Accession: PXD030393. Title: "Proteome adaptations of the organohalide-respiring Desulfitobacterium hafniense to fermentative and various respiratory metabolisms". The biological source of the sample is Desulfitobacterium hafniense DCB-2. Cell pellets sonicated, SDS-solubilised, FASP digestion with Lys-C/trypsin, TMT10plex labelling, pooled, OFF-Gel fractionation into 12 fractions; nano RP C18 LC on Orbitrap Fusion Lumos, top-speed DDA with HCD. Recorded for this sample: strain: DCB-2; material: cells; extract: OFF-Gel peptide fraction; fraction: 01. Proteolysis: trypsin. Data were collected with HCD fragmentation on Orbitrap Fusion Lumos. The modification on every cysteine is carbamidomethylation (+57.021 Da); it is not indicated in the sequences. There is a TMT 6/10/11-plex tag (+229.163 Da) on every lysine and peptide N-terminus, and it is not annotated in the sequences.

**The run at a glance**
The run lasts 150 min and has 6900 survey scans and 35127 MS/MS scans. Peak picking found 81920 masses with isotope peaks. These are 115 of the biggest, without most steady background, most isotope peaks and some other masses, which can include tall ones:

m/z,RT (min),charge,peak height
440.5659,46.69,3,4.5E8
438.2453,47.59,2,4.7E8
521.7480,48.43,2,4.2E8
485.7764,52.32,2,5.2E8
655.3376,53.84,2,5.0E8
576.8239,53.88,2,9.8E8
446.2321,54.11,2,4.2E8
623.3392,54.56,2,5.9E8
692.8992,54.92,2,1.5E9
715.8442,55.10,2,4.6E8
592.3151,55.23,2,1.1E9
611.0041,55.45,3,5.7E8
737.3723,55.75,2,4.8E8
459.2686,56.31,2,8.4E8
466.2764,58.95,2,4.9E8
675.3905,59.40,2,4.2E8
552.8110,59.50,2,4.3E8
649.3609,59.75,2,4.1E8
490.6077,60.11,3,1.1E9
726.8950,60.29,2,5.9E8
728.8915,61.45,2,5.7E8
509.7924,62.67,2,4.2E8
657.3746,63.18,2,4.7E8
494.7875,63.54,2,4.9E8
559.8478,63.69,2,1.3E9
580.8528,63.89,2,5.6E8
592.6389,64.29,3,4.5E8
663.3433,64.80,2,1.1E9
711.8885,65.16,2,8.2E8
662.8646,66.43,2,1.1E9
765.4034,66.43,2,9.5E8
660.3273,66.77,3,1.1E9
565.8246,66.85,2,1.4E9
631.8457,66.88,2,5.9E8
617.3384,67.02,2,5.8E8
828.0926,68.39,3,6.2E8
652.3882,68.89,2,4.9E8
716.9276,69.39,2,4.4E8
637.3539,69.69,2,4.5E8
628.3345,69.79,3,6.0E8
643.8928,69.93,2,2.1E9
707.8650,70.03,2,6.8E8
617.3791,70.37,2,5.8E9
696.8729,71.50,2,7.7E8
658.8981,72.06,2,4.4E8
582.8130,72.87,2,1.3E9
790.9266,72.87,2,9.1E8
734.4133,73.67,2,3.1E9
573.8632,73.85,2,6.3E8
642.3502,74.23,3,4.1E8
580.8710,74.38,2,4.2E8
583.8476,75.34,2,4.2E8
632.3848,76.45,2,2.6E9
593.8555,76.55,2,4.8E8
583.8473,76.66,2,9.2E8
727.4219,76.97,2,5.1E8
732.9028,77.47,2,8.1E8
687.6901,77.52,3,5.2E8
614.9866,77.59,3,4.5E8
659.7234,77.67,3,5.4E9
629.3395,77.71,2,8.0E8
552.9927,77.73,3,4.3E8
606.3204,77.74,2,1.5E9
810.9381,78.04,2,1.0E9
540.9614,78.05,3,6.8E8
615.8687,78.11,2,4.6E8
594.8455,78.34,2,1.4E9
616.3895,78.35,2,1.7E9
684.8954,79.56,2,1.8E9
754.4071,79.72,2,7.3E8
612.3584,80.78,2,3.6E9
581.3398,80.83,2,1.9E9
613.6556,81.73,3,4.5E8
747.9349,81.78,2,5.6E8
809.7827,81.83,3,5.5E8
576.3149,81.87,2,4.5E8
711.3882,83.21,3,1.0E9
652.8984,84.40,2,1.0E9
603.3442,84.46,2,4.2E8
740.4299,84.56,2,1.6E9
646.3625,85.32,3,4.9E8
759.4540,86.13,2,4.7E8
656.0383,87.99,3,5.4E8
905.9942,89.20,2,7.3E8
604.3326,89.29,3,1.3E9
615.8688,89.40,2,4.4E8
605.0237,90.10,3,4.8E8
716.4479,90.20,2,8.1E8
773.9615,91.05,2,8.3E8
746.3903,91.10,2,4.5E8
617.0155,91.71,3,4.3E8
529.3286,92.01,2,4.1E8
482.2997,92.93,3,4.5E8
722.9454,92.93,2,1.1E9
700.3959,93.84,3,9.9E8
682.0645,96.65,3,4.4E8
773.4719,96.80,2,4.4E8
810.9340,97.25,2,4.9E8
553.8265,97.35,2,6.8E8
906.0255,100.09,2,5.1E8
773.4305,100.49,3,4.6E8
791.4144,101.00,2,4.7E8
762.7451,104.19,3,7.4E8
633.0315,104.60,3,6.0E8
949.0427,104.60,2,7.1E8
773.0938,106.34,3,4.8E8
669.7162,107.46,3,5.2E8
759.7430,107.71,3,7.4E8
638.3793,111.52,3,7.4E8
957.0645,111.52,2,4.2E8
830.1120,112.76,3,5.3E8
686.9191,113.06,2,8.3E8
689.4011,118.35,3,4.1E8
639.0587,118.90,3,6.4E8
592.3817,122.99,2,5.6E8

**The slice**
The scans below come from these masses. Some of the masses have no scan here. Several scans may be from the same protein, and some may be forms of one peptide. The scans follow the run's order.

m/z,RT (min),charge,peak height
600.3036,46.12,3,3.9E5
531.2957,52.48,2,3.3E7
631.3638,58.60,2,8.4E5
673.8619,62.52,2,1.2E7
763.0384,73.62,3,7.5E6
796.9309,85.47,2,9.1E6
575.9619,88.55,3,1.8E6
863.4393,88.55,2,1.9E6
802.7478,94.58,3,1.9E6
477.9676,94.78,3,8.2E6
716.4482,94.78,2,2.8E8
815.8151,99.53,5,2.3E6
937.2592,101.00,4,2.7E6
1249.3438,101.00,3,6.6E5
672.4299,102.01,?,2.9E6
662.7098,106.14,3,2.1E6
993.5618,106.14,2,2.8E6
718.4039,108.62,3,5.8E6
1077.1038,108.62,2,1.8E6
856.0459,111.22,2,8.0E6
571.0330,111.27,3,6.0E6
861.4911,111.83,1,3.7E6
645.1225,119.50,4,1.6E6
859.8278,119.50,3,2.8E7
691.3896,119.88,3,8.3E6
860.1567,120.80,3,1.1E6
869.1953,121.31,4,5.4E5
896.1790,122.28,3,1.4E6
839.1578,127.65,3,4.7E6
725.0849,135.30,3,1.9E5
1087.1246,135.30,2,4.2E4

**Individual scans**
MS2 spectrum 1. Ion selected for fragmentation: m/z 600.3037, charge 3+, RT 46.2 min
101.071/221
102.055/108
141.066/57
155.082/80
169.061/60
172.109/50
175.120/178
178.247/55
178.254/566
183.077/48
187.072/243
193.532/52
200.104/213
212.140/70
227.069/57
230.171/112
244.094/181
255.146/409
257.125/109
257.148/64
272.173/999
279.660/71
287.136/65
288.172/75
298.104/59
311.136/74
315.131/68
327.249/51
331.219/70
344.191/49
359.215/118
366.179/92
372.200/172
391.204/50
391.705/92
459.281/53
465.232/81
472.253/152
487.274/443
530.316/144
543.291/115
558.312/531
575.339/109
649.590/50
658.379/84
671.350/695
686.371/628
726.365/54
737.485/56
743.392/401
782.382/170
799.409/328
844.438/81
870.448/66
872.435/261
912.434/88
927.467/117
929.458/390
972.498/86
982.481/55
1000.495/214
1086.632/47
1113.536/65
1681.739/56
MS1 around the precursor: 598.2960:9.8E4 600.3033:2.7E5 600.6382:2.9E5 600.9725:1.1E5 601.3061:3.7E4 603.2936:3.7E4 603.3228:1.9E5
Potential peptides: {"EQAQGEGAQAGAAEPR": "99%"}
Protein: Efflux transporter, RND family, MFP subunit (Dhaf_1719, B8FPV1)
Peak annotations: {"imm(Q)": 101.07, "imm(E)": 102.06, "GE-H2O internal": 169.06, "QA-CO internal": 172.11, "y1": 175.12, "GE internal": 187.07, "QA internal": 200.10, "cleaved tag": 230.17, "GEG internal": 244.09, "y2-NH3": 255.15, "AQG internal": 257.13, "y2": 272.17, "QGE internal": 315.13, "a1": 331.22, "b1": 359.22, "y8-H2O²⁺": 391.20, "a2": 459.28, "y4": 472.25, "b2": 487.27, "a3": 530.32, "y5": 543.29, "b3": 558.31, "a4": 658.38, "y7": 671.35, "b4": 686.37, "b5-NH3": 726.37, "b5": 743.39, "y8-NH3": 782.38, "y8": 799.41, "a6": 844.44, "y9": 870.45, "b6": 872.44, "b7-NH3": 912.43, "y10": 927.47, "b7": 929.46, "a8": 972.50, "b8-H2O": 982.48, "b8": 1000.50, "y12": 1113.54}

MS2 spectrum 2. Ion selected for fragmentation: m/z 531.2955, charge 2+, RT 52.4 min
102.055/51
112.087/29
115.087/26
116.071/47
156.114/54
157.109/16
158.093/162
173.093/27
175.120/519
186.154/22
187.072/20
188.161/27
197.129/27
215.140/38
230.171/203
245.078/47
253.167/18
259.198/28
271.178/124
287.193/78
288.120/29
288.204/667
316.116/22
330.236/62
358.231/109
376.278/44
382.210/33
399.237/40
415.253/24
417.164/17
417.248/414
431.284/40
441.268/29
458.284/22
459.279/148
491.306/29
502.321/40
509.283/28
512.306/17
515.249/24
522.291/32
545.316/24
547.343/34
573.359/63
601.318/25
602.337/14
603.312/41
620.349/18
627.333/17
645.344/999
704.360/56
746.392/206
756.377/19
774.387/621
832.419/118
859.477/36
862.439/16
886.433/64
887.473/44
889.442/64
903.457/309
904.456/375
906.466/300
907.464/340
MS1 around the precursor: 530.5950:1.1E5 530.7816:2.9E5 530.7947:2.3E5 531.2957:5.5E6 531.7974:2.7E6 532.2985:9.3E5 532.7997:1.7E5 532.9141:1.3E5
Potential peptides: {"GATADELR": "99%"}
Protein: Type II secretion system protein E (Dhaf_3555, B8FQB2)
Peak annotations: {"imm(E)": 102.06, "imm(R-NH3)": 112.09, "y1-H2O": 157.11, "y1-NH3": 158.09, "AT internal": 173.09, "y1": 175.12, "AD internal": 187.07, "cleaved tag": 230.17, "DE internal": 245.08, "a1": 259.20, "y2-NH3": 271.18, "b1": 287.19, "TAD internal": 288.12, "y2": 288.20, "ADE internal": 316.12, "a2": 330.24, "b2": 358.23, "y3-H2O": 399.24, "TADE internal": 417.16, "y3": 417.25, "a3": 431.28, "b3-H2O": 441.27, "b3": 459.28, "b4-H2O": 512.31, "y4-NH3": 515.25, "prec-H2O²⁺": 522.29, "y5": 603.31, "b5-H2O": 627.33, "b5": 645.34, "y6": 704.36, "a6": 746.39, "b6-H2O": 756.38, "b6": 774.39, "a7": 859.48, "b7": 887.47}

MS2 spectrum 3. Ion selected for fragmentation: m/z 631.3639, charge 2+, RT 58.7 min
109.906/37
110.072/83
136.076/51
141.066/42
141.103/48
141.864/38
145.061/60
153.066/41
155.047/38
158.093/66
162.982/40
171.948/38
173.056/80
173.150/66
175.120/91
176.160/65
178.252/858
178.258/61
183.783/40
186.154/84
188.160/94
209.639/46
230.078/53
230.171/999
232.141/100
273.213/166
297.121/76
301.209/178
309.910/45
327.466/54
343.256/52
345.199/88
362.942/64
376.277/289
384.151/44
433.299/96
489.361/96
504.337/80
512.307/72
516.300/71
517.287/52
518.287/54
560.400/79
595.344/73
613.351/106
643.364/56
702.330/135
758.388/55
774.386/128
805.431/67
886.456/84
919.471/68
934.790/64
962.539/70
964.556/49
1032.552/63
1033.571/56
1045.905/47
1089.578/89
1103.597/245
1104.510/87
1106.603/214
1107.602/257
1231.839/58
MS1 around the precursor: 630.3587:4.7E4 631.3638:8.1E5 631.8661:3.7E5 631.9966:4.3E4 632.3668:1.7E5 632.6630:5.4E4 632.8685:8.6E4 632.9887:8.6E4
Potential peptides: {"INGEDAGK": "90%"}
Protein: Histidine kinase (Dhaf_0099, B8FY63)
Peak annotations: {"cleaved tag": 230.17, "b1": 343.26, "y1": 376.28, "y2": 433.30, "y3": 504.34, "b4": 643.36, "b5": 758.39, "y6": 805.43, "b7": 886.46, "y7": 919.47}

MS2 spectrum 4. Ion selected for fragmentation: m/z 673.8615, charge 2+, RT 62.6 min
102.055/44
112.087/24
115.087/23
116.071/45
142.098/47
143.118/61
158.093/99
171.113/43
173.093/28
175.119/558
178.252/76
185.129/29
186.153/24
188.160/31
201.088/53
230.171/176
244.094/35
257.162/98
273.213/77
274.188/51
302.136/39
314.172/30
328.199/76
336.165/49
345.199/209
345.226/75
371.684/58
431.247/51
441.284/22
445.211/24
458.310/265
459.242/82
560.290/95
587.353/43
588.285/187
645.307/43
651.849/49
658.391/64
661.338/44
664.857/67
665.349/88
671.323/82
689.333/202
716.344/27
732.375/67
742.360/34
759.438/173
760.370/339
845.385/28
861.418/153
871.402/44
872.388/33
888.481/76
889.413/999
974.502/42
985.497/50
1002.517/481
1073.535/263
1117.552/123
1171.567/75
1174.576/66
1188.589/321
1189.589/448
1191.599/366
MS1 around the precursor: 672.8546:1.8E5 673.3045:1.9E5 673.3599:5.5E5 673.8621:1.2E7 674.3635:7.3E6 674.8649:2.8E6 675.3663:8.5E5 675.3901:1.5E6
Potential peptides: {"DNETAEIAVR": "99%"}
Protein: Type II secretion system protein E (Dhaf_3555, B8FQB2)
Peak annotations: {"imm(E)": 102.06, "imm(R-NH3)": 112.09, "AV-CO internal": 143.12, "y1-NH3": 158.09, "AV internal": 171.11, "TA internal": 173.09, "y1": 175.12, "IA internal": 185.13, "AE internal": 201.09, "cleaved tag": 230.17, "NE internal": 244.09, "y2-NH3": 257.16, "y2": 274.19, "ETA internal": 302.14, "AEI internal": 314.17, "y3-NH3": 328.20, "b1": 345.20, "y3": 345.23, "a2": 431.25, "y4-NH3": 441.28, "y4": 458.31, "b2": 459.24, "a3": 560.29, "y5": 587.35, "b3": 588.29, "y6": 658.39, "a4": 661.34, "prec-H2O²⁺": 664.86, "prec-NH3²⁺": 665.35, "b4-H2O": 671.32, "b4": 689.33, "a5": 732.38, "b5-H2O": 742.36, "y7": 759.44, "b5": 760.37, "a6": 861.42, "b6-H2O": 871.40, "b6-NH3": 872.39, "y8": 888.48, "b6": 889.41, "y9-NH3": 985.50, "y9": 1002.52, "b8": 1073.54}

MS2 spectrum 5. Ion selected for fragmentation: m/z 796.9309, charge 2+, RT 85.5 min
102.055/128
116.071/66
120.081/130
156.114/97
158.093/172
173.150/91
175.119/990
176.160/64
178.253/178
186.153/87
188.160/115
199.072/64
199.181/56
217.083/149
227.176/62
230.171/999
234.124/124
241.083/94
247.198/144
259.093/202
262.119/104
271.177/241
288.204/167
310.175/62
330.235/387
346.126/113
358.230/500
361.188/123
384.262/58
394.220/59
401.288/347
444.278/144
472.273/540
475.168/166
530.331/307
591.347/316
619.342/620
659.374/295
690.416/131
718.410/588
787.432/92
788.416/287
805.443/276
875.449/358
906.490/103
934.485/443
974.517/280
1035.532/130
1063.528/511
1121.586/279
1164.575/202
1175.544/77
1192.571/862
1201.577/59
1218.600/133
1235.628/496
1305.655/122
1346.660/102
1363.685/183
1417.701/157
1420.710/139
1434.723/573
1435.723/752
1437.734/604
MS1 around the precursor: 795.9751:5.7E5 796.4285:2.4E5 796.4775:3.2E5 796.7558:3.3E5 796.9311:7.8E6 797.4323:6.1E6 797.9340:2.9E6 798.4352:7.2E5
Potential peptides: {"QNFVSEEEILR": "99%"}
Protein: Type II secretion system protein E (Dhaf_3555, B8FQB2)
Peak annotations: {"imm(E)": 102.06, "imm(F)": 120.08, "y1-NH3": 158.09, "y1": 175.12, "SE-H2O internal": 199.07, "IL-CO internal": 199.18, "SE internal": 217.08, "IL internal": 227.18, "cleaved tag": 230.17, "NF-CO internal": 234.12, "EE-H2O internal": 241.08, "EE internal": 259.09, "NF internal": 262.12, "y2-NH3": 271.18, "y2": 288.20, "a1": 330.24, "SEE internal": 346.13, "b1": 358.23, "NFV internal": 361.19, "y3-NH3": 384.26, "y3": 401.29, "a2": 444.28, "b2": 472.27, "SEEE internal": 475.17, "y4": 530.33, "a3": 591.35, "b3": 619.34, "y5": 659.37, "a4": 690.42, "b4": 718.41, "b5-H2O": 787.43, "y6": 788.42, "b5": 805.44, "y7": 875.45, "a6": 906.49, "b6": 934.49, "y8": 974.52, "a7": 1035.53, "b7": 1063.53, "y9": 1121.59, "a8": 1164.58, "b8-NH3": 1175.54, "b8": 1192.57, "y10-NH3": 1218.60, "y10": 1235.63, "b9": 1305.66}

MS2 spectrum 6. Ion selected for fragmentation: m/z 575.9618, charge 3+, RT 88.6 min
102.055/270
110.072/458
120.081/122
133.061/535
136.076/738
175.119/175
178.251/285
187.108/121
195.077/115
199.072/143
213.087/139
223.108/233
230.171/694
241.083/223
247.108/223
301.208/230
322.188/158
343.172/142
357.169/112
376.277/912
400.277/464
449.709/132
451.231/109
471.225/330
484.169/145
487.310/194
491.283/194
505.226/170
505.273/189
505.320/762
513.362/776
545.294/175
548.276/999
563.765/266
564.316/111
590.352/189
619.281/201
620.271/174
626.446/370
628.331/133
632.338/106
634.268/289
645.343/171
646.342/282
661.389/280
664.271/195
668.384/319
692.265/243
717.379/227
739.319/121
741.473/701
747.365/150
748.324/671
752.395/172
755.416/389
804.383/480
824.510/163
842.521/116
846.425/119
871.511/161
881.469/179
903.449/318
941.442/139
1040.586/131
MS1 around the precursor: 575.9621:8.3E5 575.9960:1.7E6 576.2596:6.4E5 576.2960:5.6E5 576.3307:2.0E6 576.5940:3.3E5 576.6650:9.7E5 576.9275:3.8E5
Potential peptides: {"WETAEGASTIEFR": "90%"}
Protein: Histidine kinase (Dhaf_0099, B8FY63)
Peak annotations: {"imm(E)": 102.06, "imm(F)": 120.08, "y1": 175.12, "cleaved tag": 230.17, "y2": 322.19, "y3": 451.23, "b2": 545.29, "y4": 564.32, "b3-H2O": 628.33, "b3": 646.34, "b4": 717.38, "y6": 752.40, "b5": 846.43, "b6": 903.45}
Another precursor seems to contribute: AVLLDTESYEK, 3+, precursor 576.00. Ions: y1 376.28, b2 400.28, y2 505.32, b3 513.36, b4 626.45, y3 668.38, b5 741.47, y4 755.42, b6 842.52

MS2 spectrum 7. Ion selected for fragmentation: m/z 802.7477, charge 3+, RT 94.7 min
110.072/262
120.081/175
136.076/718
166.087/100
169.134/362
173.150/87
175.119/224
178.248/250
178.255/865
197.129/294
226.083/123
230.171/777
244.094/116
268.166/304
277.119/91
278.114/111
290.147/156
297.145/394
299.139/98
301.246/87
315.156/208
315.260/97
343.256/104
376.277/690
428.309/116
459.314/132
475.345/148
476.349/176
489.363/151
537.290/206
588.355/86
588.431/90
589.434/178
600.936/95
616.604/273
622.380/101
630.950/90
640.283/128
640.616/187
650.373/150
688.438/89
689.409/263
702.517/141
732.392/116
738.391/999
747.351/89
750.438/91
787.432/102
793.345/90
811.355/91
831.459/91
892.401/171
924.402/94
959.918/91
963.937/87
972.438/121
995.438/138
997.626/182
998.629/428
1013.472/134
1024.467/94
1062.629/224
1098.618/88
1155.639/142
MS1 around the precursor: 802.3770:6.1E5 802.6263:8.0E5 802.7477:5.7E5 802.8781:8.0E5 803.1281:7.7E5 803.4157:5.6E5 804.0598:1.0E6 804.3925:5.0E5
Potential peptides: {"M(ox)M(ox)EGTVNVQGPGIVITIDDR": "90%"}
Protein: DUF881 domain-containing protein (Dhaf_0148, B8FZD3)
Peak annotations: {"y1": 175.12, "cleaved tag": 230.17, "y2": 290.15, "y6": 732.39, "b5-H2O": 793.35, "b5": 811.36, "y7": 831.46, "b7": 1024.47, "y10": 1098.62, "y11": 1155.64}

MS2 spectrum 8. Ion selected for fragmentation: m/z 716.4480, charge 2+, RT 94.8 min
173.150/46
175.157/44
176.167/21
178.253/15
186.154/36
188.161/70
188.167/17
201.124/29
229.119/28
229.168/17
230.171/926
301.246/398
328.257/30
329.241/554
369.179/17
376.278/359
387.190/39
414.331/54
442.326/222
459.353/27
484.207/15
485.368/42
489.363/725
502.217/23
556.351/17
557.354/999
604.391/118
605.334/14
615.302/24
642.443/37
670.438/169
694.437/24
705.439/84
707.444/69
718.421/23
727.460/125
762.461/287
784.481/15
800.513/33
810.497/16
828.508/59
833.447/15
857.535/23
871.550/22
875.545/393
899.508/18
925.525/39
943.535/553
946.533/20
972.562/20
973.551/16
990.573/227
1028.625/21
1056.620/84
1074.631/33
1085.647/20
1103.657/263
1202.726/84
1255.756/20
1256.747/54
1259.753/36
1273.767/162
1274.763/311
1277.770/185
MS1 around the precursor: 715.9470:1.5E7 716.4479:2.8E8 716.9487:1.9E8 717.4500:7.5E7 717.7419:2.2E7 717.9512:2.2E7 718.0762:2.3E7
Potential peptides: {"VIDLGTDIK": "99%"}
Protein: Corrinoid protein DSY3155 (DSY3155, Q24SP8)
Peak annotations: {"ID-CO internal": 201.12, "ID internal": 229.12, "cleaved tag": 230.17, "a1": 301.25, "b1": 329.24, "y1": 376.28, "DLGT internal": 387.19, "a2": 414.33, "b2": 442.33, "y2": 489.36, "b3": 557.35, "y3": 604.39, "a4": 642.44, "b4": 670.44, "y4": 705.44, "prec-H2O²⁺": 707.44, "b5": 727.46, "y5": 762.46, "a6": 800.51, "b6-H2O": 810.50, "b6": 828.51, "y6-H2O": 857.54, "y6": 875.55, "b7-H2O": 925.53, "b7": 943.54, "y7-H2O": 972.56, "y7-NH3": 973.55, "y7": 990.57, "a8": 1028.63, "b8": 1056.62, "y8-H2O": 1085.65, "y8": 1103.66}

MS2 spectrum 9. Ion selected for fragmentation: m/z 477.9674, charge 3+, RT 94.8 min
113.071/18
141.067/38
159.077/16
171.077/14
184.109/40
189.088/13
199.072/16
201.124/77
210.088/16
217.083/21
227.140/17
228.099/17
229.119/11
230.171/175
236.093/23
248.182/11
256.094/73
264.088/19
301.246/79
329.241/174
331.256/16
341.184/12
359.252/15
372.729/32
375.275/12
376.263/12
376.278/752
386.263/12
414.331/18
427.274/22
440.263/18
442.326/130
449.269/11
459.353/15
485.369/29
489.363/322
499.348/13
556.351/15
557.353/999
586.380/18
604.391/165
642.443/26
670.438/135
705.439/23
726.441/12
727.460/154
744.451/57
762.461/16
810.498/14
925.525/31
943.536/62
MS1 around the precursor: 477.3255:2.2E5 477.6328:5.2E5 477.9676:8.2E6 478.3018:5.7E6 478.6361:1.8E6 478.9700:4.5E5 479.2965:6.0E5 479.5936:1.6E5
Same neutral mass as scan 8, in a different charge state and at about the same time. The peaks in common include that scan's b4, b5, b7, y1, y2, y3, y4 and y5.
Potential peptides: {"VIDLGTDIK": "99%"}
Protein: Corrinoid protein DSY3155 (DSY3155, Q24SP8)
Peak annotations: {"GT-H2O internal": 141.07, "GT internal": 159.08, "TD-CO internal": 189.09, "TD-H2O internal": 199.07, "ID-CO internal": 201.12, "TD internal": 217.08, "ID internal": 229.12, "cleaved tag": 230.17, "a1": 301.25, "b1": 329.24, "y1-NH3": 359.25, "y5-H2O²⁺": 372.73, "y1": 376.28, "a2": 414.33, "b2": 442.33, "y2": 489.36, "b3": 557.35, "y3-H2O": 586.38, "y3": 604.39, "a4": 642.44, "b4": 670.44, "y4": 705.44, "b5": 727.46, "y5-H2O": 744.45, "y5": 762.46, "b6-H2O": 810.50, "b7-H2O": 925.53, "b7": 943.54}

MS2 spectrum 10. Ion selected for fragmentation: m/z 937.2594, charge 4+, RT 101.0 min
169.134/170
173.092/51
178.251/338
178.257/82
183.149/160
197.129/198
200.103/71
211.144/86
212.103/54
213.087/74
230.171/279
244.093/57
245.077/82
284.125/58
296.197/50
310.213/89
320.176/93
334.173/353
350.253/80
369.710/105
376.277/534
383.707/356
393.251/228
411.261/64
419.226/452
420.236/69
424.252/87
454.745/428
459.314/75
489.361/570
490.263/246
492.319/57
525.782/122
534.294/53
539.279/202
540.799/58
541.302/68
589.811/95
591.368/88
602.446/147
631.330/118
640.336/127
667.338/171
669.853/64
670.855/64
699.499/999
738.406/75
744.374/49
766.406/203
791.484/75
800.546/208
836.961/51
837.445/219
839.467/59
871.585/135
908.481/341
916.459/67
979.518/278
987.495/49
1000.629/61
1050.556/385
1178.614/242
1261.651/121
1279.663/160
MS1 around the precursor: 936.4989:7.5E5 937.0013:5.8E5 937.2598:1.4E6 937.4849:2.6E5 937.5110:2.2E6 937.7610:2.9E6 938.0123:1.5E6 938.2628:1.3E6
Potential peptides: {"GHDQVAAAAQTPVLTVVQAGGETADEEATPIIK": "99%"}
Protein: Type II secretion system protein E (Dhaf_3555, B8FQB2)
Peak annotations: {"PV-CO internal": 169.13, "TA internal": 173.09, "PI-CO internal": 183.15, "PV internal": 197.13, "AQ internal": 200.10, "PI internal": 211.14, "cleaved tag": 230.17, "DQ internal": 244.09, "DE internal": 245.08, "PVL internal": 310.21, "b4²⁺": 334.17, "y4²⁺": 350.25, "y1": 376.28, "b5²⁺": 383.71, "TPVL internal": 411.26, "b6²⁺": 419.23, "b2": 424.25, "b7²⁺": 454.75, "y2": 489.36, "b8²⁺": 490.26, "b9²⁺": 525.78, "b3": 539.28, "b10²⁺": 589.81, "y3": 602.45, "b11-H2O²⁺": 631.33, "b11²⁺": 640.34, "b4": 667.34, "y4": 699.50, "b5": 766.41, "y5": 800.55, "b6": 837.45, "y6": 871.59, "b7": 908.48, "b8": 979.52, "y7": 1000.63, "b9": 1050.56, "b10": 1178.61, "b11-H2O": 1261.65, "b11": 1279.66}
Another precursor seems to contribute: DAAEQTAAQAGNWEYALTVTNK, 3+, precursor 937.48. Ions: y3 591.37, b5 744.37, y5 791.48, b7 916.46, b8 987.50

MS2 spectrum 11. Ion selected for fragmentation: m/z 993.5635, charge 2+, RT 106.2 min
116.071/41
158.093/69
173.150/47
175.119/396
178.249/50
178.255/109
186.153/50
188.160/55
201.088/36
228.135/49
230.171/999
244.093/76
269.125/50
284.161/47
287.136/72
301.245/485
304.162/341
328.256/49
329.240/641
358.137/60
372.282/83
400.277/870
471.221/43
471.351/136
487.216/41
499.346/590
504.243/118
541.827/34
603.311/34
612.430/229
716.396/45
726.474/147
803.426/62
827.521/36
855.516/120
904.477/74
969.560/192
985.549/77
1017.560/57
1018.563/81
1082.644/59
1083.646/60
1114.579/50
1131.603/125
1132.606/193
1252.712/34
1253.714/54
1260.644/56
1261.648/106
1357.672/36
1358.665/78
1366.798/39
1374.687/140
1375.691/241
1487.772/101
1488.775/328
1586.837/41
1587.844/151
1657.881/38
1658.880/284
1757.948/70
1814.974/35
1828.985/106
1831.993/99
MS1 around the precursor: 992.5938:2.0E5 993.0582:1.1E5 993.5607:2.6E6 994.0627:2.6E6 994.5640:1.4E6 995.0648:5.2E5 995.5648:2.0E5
Potential peptides: {"VAVLNENLTSLVAEER": "99%"}
Protein: Histidine kinase (Dhaf_0099, B8FY63)
Peak annotations: {"y1-NH3": 158.09, "y1": 175.12, "AE internal": 201.09, "LN internal": 228.14, "cleaved tag": 230.17, "NE internal": 244.09, "y2-NH3": 287.14, "a1": 301.25, "y2": 304.16, "b1": 329.24, "NEN internal": 358.14, "a2": 372.28, "b2": 400.28, "LNEN internal": 471.22, "a3": 471.35, "y4-NH3": 487.22, "b3": 499.35, "y4": 504.24, "y5": 603.31, "b4": 612.43, "y6": 716.40, "b5": 726.47, "y7": 803.43, "a6": 827.52, "b6": 855.52, "y8": 904.48, "b7": 969.56, "y9": 1017.56, "b8": 1082.64, "b8 M+1": 1083.65, "y10-NH3": 1114.58, "y10": 1131.60, "b10-H2O": 1252.71, "y11": 1260.64, "y12-NH3": 1357.67, "y12": 1374.69, "y13": 1487.77, "y14": 1586.84, "y15": 1657.88}

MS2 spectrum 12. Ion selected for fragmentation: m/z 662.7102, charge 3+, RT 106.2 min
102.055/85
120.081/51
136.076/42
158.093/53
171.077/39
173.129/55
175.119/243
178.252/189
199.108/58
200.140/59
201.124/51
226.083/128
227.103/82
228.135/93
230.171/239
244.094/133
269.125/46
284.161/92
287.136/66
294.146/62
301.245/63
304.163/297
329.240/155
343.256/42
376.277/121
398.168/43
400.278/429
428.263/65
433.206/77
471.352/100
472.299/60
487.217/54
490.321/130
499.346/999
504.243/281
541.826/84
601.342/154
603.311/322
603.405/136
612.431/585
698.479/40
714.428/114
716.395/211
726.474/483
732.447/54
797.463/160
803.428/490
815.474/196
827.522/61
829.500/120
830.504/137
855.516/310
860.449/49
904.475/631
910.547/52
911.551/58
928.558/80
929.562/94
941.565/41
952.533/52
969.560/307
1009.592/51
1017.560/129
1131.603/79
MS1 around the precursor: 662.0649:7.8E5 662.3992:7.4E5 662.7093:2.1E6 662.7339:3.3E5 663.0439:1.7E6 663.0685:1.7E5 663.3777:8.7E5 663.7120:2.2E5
Same neutral mass as scan 11, at another charge and at about the same time. The peaks in common include that scan's y2, y4, y5, y6, y7, y8, y9 and y10.
Potential peptides: {"VAVLNENLTSLVAEER": "99%"}
Protein: Histidine kinase (Dhaf_0099, B8FY63)
Peak annotations: {"imm(E)": 102.06, "y1-NH3": 158.09, "SL-CO internal": 173.13, "y1": 175.12, "LN-CO internal": 200.14, "SL internal": 201.12, "NE-H2O internal": 226.08, "LN internal": 228.14, "cleaved tag": 230.17, "NE internal": 244.09, "y2-NH3": 287.14, "a1": 301.25, "y2": 304.16, "b1": 329.24, "b2": 400.28, "y3": 433.21, "a3": 471.35, "y4-NH3": 487.22, "b3": 499.35, "y4": 504.24, "y5": 603.31, "b4": 612.43, "a5": 698.48, "y6": 716.40, "b5": 726.47, "y7": 803.43, "a6": 827.52, "b6": 855.52, "y8": 904.48, "a7": 941.57, "b7-NH3": 952.53, "b7": 969.56, "y9": 1017.56, "y10": 1131.60}

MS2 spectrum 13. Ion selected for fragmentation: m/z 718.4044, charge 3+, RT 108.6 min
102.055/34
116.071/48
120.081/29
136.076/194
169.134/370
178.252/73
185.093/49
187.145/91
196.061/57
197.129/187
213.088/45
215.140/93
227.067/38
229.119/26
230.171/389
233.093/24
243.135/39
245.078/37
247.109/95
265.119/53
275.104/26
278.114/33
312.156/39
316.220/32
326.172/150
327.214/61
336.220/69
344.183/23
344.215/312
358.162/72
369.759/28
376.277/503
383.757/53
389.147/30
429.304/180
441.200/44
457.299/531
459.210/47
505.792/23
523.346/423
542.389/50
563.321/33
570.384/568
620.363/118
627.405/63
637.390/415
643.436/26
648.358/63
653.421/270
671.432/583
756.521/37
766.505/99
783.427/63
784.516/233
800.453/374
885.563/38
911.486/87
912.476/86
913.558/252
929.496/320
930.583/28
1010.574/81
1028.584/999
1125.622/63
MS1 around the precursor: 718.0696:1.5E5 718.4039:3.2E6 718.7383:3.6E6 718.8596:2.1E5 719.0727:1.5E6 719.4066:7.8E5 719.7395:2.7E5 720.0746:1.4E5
Potential peptides: {"NIITLEDPVEYNFK": "99%"}
Protein: Type II secretion system protein E (Dhaf_3555, B8FQB2)
Peak annotations: {"imm(E)": 102.06, "imm(F)": 120.08, "imm(Y)": 136.08, "PV-CO internal": 169.13, "DP-CO internal": 185.09, "IT-CO internal": 187.15, "PV internal": 197.13, "DP internal": 213.09, "IT internal": 215.14, "ED-H2O internal": 227.07, "VE internal": 229.12, "cleaved tag": 230.17, "LE internal": 243.14, "ED internal": 245.08, "YN internal": 278.11, "DPV internal": 312.16, "a1": 316.22, "PVE internal": 326.17, "TLE internal": 344.18, "b1": 344.22, "LED internal": 358.16, "y1": 376.28, "a2": 429.30, "EDPV internal": 441.20, "b2": 457.30, "TLED internal": 459.21, "y2": 523.35, "a3": 542.39, "b3": 570.38, "y3-NH3": 620.36, "y3": 637.39, "a4": 643.44, "b4-H2O": 653.42, "b4": 671.43, "a5": 756.52, "b5-H2O": 766.51, "y4-NH3": 783.43, "b5": 784.52, "y4": 800.45, "a6": 885.56, "y5-H2O": 911.49, "y5-NH3": 912.48, "b6": 913.56, "y5": 929.50, "b7-H2O": 1010.57, "b7": 1028.58}

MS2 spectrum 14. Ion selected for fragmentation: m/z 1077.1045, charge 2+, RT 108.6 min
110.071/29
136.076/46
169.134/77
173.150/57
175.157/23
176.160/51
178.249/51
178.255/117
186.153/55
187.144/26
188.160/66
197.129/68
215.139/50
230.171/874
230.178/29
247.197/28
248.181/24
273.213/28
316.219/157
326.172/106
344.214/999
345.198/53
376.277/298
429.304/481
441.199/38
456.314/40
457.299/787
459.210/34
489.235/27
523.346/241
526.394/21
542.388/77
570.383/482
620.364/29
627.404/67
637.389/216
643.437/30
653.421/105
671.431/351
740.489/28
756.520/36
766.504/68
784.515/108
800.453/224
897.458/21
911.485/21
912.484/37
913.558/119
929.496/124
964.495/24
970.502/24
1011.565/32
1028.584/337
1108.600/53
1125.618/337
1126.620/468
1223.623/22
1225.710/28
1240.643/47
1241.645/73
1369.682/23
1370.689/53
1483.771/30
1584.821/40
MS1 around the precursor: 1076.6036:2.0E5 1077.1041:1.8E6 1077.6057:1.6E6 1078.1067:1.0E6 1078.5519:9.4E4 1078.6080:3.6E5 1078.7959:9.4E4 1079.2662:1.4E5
Same neutral mass as scan 13, at another charge and at about the same time. The peaks in common include scan 13's b5, b6, b7, y1, y2, y3, y4 and y5.
Potential peptides: {"NIITLEDPVEYNFK": "99%"}
Protein: Type II secretion system protein E (Dhaf_3555, B8FQB2)
Peak annotations: {"imm(Y)": 136.08, "PV-CO internal": 169.13, "IT-CO internal": 187.14, "PV internal": 197.13, "IT internal": 215.14, "cleaved tag": 230.17, "a1": 316.22, "PVE internal": 326.17, "b1": 344.21, "y1": 376.28, "a2": 429.30, "EDPV internal": 441.20, "b2": 457.30, "TLED internal": 459.21, "PVEY internal": 489.24, "y2": 523.35, "a3": 542.39, "b3": 570.38, "y3-NH3": 620.36, "y3": 637.39, "a4": 643.44, "b4-H2O": 653.42, "b4": 671.43, "a5": 756.52, "b5-H2O": 766.50, "b5": 784.52, "y4": 800.45, "y5-H2O": 911.49, "b6": 913.56, "y5": 929.50, "b7-NH3": 1011.57, "b7": 1028.58, "y8-NH3": 1223.62, "y8": 1240.64, "y9": 1369.68}

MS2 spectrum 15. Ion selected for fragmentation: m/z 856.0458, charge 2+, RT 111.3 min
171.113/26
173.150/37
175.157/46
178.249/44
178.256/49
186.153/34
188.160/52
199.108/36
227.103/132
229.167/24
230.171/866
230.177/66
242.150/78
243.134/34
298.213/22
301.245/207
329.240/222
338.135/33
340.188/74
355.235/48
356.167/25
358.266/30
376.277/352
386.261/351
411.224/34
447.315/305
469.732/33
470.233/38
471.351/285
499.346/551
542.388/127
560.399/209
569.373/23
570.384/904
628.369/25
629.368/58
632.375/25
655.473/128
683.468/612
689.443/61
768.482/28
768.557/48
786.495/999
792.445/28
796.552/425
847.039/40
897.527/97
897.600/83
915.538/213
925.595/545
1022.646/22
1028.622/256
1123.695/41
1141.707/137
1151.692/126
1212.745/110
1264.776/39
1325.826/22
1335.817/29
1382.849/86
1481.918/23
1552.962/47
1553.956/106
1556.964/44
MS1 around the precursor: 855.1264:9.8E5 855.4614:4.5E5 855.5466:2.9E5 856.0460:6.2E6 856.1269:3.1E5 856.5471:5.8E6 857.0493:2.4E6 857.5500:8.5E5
Potential peptides: {"VGLAILEPEIAK": "99%"}
Protein: Corrinoid protein DSY3155 (DSY3155, Q24SP8)
Peak annotations: {"GL internal": 171.11, "EP-CO internal": 199.11, "EP internal": 227.10, "cleaved tag": 230.17, "GLA internal": 242.15, "LE internal": 243.13, "LAI internal": 298.21, "a1": 301.25, "b1": 329.24, "LEP internal": 340.19, "GLAI internal": 355.24, "a2": 358.27, "y1": 376.28, "b2": 386.26, "PEIA internal": 411.22, "y2": 447.32, "a3": 471.35, "b3": 499.35, "y3-H2O": 542.39, "y3": 560.40, "b4": 570.38, "a5": 655.47, "b5": 683.47, "y4": 689.44, "y5-H2O": 768.48, "a6": 768.56, "y5": 786.50, "b6": 796.55, "prec-H2O²⁺": 847.04, "y6-H2O": 897.53, "a7": 897.60, "y6": 915.54, "b7": 925.60, "b8": 1022.65, "y7": 1028.62, "y8-H2O": 1123.70, "y8": 1141.71, "b9": 1151.69, "y9": 1212.75, "b10": 1264.78, "y10": 1325.83, "b11": 1335.82, "y11": 1382.85}

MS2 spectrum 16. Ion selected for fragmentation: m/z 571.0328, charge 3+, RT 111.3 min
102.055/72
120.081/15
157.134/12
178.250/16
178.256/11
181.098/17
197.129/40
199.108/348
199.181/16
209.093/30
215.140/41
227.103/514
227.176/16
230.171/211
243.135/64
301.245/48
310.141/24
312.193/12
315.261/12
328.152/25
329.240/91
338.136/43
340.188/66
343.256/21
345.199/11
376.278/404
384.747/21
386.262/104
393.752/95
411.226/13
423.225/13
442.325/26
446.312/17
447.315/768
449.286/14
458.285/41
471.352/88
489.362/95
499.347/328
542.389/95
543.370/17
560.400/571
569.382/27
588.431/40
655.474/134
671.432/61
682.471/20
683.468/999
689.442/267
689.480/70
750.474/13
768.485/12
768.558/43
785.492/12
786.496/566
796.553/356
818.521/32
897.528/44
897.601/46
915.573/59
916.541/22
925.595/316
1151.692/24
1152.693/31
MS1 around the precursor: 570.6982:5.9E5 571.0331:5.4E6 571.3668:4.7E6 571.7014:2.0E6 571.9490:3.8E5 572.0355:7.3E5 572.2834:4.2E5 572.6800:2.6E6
Same neutral mass as scan 15, at another charge and at about the same time. Recurring here: scan 15's b6, b7, b9, y1, y2, y3, y4 and y5.
Potential peptides: {"VGLAILEPEIAK": "99%"}
Protein: Corrinoid protein DSY3155 (DSY3155, Q24SP8)
Peak annotations: {"imm(E)": 102.06, "EP-CO internal": 199.11, "IL-CO internal": 199.18, "EP-H2O internal": 209.09, "LE-CO internal": 215.14, "EP internal": 227.10, "IL internal": 227.18, "cleaved tag": 230.17, "LE internal": 243.14, "a1": 301.25, "b1": 329.24, "LEP internal": 340.19, "y1": 376.28, "y5-H2O²⁺": 384.75, "b2": 386.26, "y5²⁺": 393.75, "PEIA internal": 411.23, "y2": 447.32, "a3": 471.35, "b3": 499.35, "y3-H2O": 542.39, "y3-NH3": 543.37, "y3": 560.40, "a5": 655.47, "y4-H2O": 671.43, "b5": 683.47, "y4": 689.44, "y5-H2O": 768.49, "a6": 768.56, "y5": 786.50, "b6": 796.55, "y6-H2O": 897.53, "a7": 897.60, "b7": 925.60, "b9": 1151.69, "b9 M+1": 1152.69}

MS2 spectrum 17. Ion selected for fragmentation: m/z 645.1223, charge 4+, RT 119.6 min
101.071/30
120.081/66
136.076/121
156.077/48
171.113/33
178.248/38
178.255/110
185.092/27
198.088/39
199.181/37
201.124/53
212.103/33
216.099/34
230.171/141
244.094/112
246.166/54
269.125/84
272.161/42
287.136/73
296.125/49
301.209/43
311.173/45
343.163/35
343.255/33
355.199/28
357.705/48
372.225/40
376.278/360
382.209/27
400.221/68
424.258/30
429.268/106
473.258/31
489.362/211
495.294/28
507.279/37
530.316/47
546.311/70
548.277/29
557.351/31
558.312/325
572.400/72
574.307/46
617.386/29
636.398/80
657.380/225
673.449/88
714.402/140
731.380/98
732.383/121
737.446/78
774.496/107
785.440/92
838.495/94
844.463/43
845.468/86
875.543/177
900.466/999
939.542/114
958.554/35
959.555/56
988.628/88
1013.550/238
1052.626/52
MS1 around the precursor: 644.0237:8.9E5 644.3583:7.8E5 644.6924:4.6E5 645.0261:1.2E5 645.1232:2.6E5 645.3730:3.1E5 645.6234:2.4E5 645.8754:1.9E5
Potential peptides: {"AQEVGADIIGASALLTTTM(ox)IK": "99%"}
Protein: Corrinoid protein DSY3155 (DSY3155, Q24SP8)
Peak annotations: {"imm(Q)": 101.07, "IG internal": 171.11, "GAS-H2O internal": 198.09, "GAS internal": 216.10, "cleaved tag": 230.17, "GAD internal": 244.09, "SAL internal": 272.16, "GASA internal": 287.14, "b1": 301.21, "VGAD internal": 343.16, "y1": 376.28, "b2": 429.27, "y2": 489.36, "a3": 530.32, "b3": 558.31, "y3-CH4SO": 572.40, "y3": 636.40, "b4": 657.38, "y4-CH4SO": 673.45, "b5": 714.40, "y4": 737.45, "y5-CH4SO": 774.50, "b6": 785.44, "y5": 838.50, "y6-CH4SO": 875.54, "b7": 900.47, "y6": 939.54, "y7-CH4SO": 988.63, "b8": 1013.55, "y7": 1052.63}

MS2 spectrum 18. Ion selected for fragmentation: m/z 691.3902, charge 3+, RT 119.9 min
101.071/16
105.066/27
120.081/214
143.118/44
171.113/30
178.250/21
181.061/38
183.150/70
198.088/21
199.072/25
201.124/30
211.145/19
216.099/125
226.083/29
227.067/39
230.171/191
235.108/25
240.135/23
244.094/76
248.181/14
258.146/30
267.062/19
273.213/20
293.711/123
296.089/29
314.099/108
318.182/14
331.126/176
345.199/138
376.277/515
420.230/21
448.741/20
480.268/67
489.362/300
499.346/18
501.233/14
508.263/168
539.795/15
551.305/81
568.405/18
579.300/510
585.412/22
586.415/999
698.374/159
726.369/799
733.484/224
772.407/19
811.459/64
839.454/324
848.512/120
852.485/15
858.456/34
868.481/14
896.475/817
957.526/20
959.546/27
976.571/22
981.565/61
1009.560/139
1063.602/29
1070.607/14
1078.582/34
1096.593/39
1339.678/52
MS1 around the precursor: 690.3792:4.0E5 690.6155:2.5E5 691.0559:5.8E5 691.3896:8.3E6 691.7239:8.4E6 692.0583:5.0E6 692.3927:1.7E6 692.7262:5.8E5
Potential peptides: {"DYAFLGLSQDFPLK": "99%"}
Protein: Type II secretion system protein E (Dhaf_3555, B8FQB2)
Peak annotations: {"imm(Q)": 101.07, "imm(F)": 120.08, "LG-CO internal": 143.12, "LG internal": 171.11, "PL-CO internal": 183.15, "SQ-H2O internal": 198.09, "LS internal": 201.12, "PL internal": 211.15, "SQ internal": 216.10, "cleaved tag": 230.17, "YA internal": 235.11, "GLS-H2O internal": 240.14, "QD internal": 244.09, "GLS internal": 258.15, "y3²⁺": 293.71, "FLG internal": 318.18, "SQD internal": 331.13, "b1": 345.20, "y1": 376.28, "a2": 480.27, "y2": 489.36, "b2": 508.26, "a3": 551.31, "y3-H2O": 568.41, "b3": 579.30, "y3": 586.42, "a4": 698.37, "b4": 726.37, "y4": 733.48, "a5": 811.46, "b5": 839.45, "y5": 848.51, "a6": 868.48, "b6": 896.48, "y6-NH3": 959.55, "y6": 976.57, "a7": 981.57, "b7": 1009.56, "y7": 1063.60, "b8-H2O": 1078.58, "b8": 1096.59, "b10": 1339.68}

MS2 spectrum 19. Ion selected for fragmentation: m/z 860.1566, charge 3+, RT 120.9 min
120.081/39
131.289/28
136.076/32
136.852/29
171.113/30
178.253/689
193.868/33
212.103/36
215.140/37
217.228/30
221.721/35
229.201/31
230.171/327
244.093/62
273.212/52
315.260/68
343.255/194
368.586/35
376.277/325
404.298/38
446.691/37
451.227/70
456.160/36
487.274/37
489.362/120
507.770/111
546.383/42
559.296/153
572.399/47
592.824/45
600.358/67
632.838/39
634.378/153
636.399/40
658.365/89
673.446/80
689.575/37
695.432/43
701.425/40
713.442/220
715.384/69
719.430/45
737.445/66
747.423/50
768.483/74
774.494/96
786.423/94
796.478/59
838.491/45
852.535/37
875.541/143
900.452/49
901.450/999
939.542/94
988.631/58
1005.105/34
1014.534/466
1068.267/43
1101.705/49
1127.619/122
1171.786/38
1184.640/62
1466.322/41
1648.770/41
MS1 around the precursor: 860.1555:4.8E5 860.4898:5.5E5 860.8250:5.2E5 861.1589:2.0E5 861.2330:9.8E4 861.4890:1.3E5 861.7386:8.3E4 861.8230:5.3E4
Against scan 17, the neutral mass is about 0.99 Da heavier. The peaks in common include scan 17's y1, y2, y3, y4, y5 and y6. Shifted by that mass: scan 17's b3 to 559.30, b4 to 658.37, b5 to 715.38, b6 to 786.42, b7 to 901.45.
Potential peptides: {"AQ(deam)EVGADIIGASALLTTTM(ox)IK": "95%"}
Protein: Corrinoid protein DSY3155 (DSY3155, Q24SP8)
Peak annotations: {"IG internal": 171.11, "LT internal": 215.14, "cleaved tag": 230.17, "GAD internal": 244.09, "a1": 273.21, "y1": 376.28, "y2": 489.36, "b3": 559.30, "y3-CH4SO": 572.40, "y3": 636.40, "b4": 658.37, "y4-CH4SO": 673.45, "b5": 715.38, "y4-H2O": 719.43, "y4": 737.45, "y5-CH4SO": 774.49, "b6": 786.42, "y5": 838.49, "y6-CH4SO": 875.54, "b7": 901.45, "y6": 939.54, "y7-CH4SO": 988.63, "b8": 1014.53, "y8-CH4SO": 1101.71, "b9": 1127.62, "b10": 1184.64}

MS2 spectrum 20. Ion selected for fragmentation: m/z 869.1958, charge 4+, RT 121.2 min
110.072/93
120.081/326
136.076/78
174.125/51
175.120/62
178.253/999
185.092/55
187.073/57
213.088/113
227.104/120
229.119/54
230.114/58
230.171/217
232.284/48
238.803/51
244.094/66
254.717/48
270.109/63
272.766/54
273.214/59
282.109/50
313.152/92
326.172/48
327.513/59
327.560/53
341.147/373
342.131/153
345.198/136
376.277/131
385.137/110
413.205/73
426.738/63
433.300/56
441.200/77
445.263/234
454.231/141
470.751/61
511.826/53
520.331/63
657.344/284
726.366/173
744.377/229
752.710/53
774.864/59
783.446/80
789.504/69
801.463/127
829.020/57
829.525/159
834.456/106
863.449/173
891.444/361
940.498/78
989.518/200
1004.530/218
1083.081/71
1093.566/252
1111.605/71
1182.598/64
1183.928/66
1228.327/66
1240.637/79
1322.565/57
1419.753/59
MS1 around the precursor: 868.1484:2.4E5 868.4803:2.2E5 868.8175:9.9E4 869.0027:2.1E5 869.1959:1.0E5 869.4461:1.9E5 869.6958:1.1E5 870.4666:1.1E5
Potential peptides: none found

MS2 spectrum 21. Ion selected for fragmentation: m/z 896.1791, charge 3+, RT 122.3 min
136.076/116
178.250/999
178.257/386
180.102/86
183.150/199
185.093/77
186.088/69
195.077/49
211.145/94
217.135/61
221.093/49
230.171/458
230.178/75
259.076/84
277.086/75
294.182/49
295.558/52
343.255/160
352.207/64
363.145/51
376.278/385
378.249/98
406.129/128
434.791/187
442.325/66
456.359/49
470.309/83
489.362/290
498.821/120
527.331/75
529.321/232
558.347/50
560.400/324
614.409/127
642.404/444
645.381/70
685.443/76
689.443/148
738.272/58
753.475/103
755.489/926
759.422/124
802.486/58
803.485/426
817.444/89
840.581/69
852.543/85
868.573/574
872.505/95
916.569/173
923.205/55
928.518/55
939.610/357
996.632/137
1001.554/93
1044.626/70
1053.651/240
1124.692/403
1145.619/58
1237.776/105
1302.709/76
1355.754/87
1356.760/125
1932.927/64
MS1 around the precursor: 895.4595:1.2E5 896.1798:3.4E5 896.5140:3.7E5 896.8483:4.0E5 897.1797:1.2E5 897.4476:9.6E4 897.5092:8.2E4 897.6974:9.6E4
Potential peptides: {"LGEILIAGGALM(ox)EEQLNEALK": "99%"}
Protein: Type II secretion system protein E (Dhaf_3555, B8FQB2)
Peak annotations: {"AGG internal": 186.09, "cleaved tag": 230.17, "M(ox)E-H2O internal": 259.08, "M(ox)E internal": 277.09, "b1": 343.26, "y1": 376.28, "M(ox)EE internal": 406.13, "y2": 489.36, "b3": 529.32, "y3": 560.40, "a4": 614.41, "b4": 642.40, "y4": 689.44, "b5": 755.49, "y5": 803.49, "y12²⁺": 817.44, "a6": 840.58, "b6": 868.57, "y6": 916.57, "b7": 939.61, "b8": 996.63, "y7": 1044.63, "b9": 1053.65, "b10": 1124.69, "b11": 1237.78, "y9": 1302.71}

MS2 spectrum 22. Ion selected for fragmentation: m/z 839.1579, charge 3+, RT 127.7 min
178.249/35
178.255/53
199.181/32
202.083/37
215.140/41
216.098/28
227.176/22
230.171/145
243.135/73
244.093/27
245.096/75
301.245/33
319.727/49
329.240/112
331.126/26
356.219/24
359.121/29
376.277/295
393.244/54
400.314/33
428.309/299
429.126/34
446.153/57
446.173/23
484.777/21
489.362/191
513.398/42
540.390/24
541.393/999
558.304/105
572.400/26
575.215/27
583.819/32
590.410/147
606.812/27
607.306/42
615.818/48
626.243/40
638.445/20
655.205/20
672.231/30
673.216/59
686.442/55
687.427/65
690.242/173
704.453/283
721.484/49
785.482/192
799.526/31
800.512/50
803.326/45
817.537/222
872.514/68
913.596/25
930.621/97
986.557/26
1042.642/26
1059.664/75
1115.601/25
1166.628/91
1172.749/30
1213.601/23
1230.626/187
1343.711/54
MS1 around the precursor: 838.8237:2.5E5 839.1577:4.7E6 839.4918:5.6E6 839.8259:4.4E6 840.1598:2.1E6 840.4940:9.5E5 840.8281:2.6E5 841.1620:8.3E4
Potential peptides: {"VVLPM(ox)SNEDLLEIINTLK": "99%"}
Protein: DUF881 domain-containing protein (Dhaf_0148, B8FZD3)
Peak annotations: {"LL-CO internal": 199.18, "SN internal": 202.08, "TL internal": 215.14, "NT internal": 216.10, "LL internal": 227.18, "cleaved tag": 230.17, "LE internal": 243.14, "NE internal": 244.09, "PM(ox) internal": 245.10, "a1": 301.25, "b1": 329.24, "SNE internal": 331.13, "LLE internal": 356.22, "NED internal": 359.12, "y1": 376.28, "a2": 400.31, "b2": 428.31, "SNED internal": 446.15, "PM(ox)SN internal": 446.17, "y2": 489.36, "a3": 513.40, "b3": 541.39, "y3-H2O": 572.40, "PM(ox)SNE internal": 575.22, "y3": 590.41, "b4": 638.45, "y4-H2O": 686.44, "y4-NH3": 687.43, "PM(ox)SNED internal": 690.24, "y4": 704.45, "b5-CH4SO": 721.48, "b5": 785.48, "y5-H2O": 799.53, "y5-NH3": 800.51, "y5": 817.54, "b6": 872.51, "y6-NH3": 913.60, "y6": 930.62, "b7": 986.56, "y7-NH3": 1042.64, "y7": 1059.66, "b8": 1115.60, "b9-CH4SO": 1166.63, "y8": 1172.75, "b9-NH3": 1213.60, "b9": 1230.63, "b10": 1343.71}

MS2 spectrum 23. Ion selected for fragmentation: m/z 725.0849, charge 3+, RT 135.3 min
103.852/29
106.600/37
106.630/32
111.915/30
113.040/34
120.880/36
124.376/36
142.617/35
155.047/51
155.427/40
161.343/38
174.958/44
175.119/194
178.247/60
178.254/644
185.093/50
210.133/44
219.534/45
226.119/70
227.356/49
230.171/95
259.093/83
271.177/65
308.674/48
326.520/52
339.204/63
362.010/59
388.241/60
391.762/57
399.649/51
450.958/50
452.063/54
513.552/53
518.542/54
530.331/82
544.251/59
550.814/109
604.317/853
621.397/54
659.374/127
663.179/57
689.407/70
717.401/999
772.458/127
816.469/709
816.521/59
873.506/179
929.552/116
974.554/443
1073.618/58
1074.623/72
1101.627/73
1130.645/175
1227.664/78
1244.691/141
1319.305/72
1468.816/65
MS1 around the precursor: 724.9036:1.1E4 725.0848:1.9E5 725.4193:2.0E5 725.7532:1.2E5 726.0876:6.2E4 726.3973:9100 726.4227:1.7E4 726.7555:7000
Potential peptides: {"SATDLVLNGVTTIEELLR": "99%"}
Protein: Type II secretion system protein E (Dhaf_3555, B8FQB2)
Peak annotations: {"y1": 175.12, "cleaved tag": 230.17, "EE internal": 259.09, "y2-NH3": 271.18, "b2": 388.24, "y4": 530.33, "b4": 604.32, "y5": 659.37, "a5": 689.41, "b5": 717.40, "y6": 772.46, "b6": 816.47, "y7": 873.51, "b7": 929.55, "y8": 974.55, "y9": 1073.62, "y9 M+1": 1074.62, "y10": 1130.65, "y11-NH3": 1227.66, "y11": 1244.69}

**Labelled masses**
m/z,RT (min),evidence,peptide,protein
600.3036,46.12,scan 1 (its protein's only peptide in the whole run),EQAQGEGAQAGAAEPR,"Efflux transporter, RND family, MFP subunit (B8FPV1) (rests on one peptide)"
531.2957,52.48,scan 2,GATADELR,Type II secretion system protein E (B8FQB2)
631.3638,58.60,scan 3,INGEDAGK,Histidine kinase (B8FY63)
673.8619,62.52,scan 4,DNETAEIAVR,Type II secretion system protein E (B8FQB2)
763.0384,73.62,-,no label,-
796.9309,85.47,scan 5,QNFVSEEEILR,Type II secretion system protein E (B8FQB2)
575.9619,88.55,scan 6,WETAEGASTIEFR,Histidine kinase (B8FY63)
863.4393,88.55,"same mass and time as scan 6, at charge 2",WETAEGASTIEFR,Histidine kinase (B8FY63)
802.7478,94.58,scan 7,M(ox)M(ox)EGTVNVQGPGIVITIDDR,DUF881 domain-containing protein (B8FZD3)
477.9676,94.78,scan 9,VIDLGTDIK,DSY3155
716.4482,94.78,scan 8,VIDLGTDIK,DSY3155
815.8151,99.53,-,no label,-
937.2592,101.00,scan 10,GHDQVAAAAQTPVLTVVQAGGETADEEATPIIK,Type II secretion system protein E (B8FQB2)
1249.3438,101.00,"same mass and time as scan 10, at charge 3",GHDQVAAAAQTPVLTVVQAGGETADEEATPIIK,Type II secretion system protein E (B8FQB2)
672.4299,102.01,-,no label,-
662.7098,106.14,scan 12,VAVLNENLTSLVAEER,Histidine kinase (B8FY63)
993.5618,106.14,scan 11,VAVLNENLTSLVAEER,Histidine kinase (B8FY63)
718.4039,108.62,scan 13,NIITLEDPVEYNFK,Type II secretion system protein E (B8FQB2)
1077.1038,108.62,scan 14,NIITLEDPVEYNFK,Type II secretion system protein E (B8FQB2)
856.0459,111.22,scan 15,VGLAILEPEIAK,DSY3155
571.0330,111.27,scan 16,VGLAILEPEIAK,DSY3155
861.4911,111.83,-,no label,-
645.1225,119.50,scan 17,AQEVGADIIGASALLTTTM(ox)IK,DSY3155
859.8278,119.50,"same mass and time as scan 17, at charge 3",AQEVGADIIGASALLTTTM(ox)IK,DSY3155
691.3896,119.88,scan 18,DYAFLGLSQDFPLK,Type II secretion system protein E (B8FQB2)
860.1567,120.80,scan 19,AQ(deam)EVGADIIGASALLTTTM(ox)IK,DSY3155
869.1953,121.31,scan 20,no label,-
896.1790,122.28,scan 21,LGEILIAGGALM(ox)EEQLNEALK,Type II secretion system protein E (B8FQB2)
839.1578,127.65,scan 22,VVLPM(ox)SNEDLLEIINTLK,DUF881 domain-containing protein (B8FZD3)
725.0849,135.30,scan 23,SATDLVLNGVTTIEELLR,Type II secretion system protein E (B8FQB2)
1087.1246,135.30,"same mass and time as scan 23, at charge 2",SATDLVLNGVTTIEELLR,Type II secretion system protein E (B8FQB2)

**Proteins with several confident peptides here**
- Scans 2, 4, 5, 10, 13, 14, 18, 21 and 23: 8 peptides of Type II secretion system protein E (Dhaf_3555, B8FQB2). These scans cover residues 10-30, 46-56, 161-193, 355-368, 405-414, 478-491, 529-536 and 550-567 of its 573 residues.
- Scans 3, 6, 11 and 12: 3 peptides of Histidine kinase (Dhaf_0099, B8FY63). These scans cover residues 71-78, 85-97 and 411-426 of its 785 residues.
- Scans 7 and 22: 2 peptides of DUF881 domain-containing protein (Dhaf_0148, B8FZD3). These scans cover residues 92-111 and 117-134 of its 230 residues.
- Scans 8, 9, 15, 16, 17 and 19: 3 peptides of Corrinoid protein DSY3155 (DSY3155, Q24SP8). These scans cover residues 73-84, 124-132 and 140-160 of its 216 residues.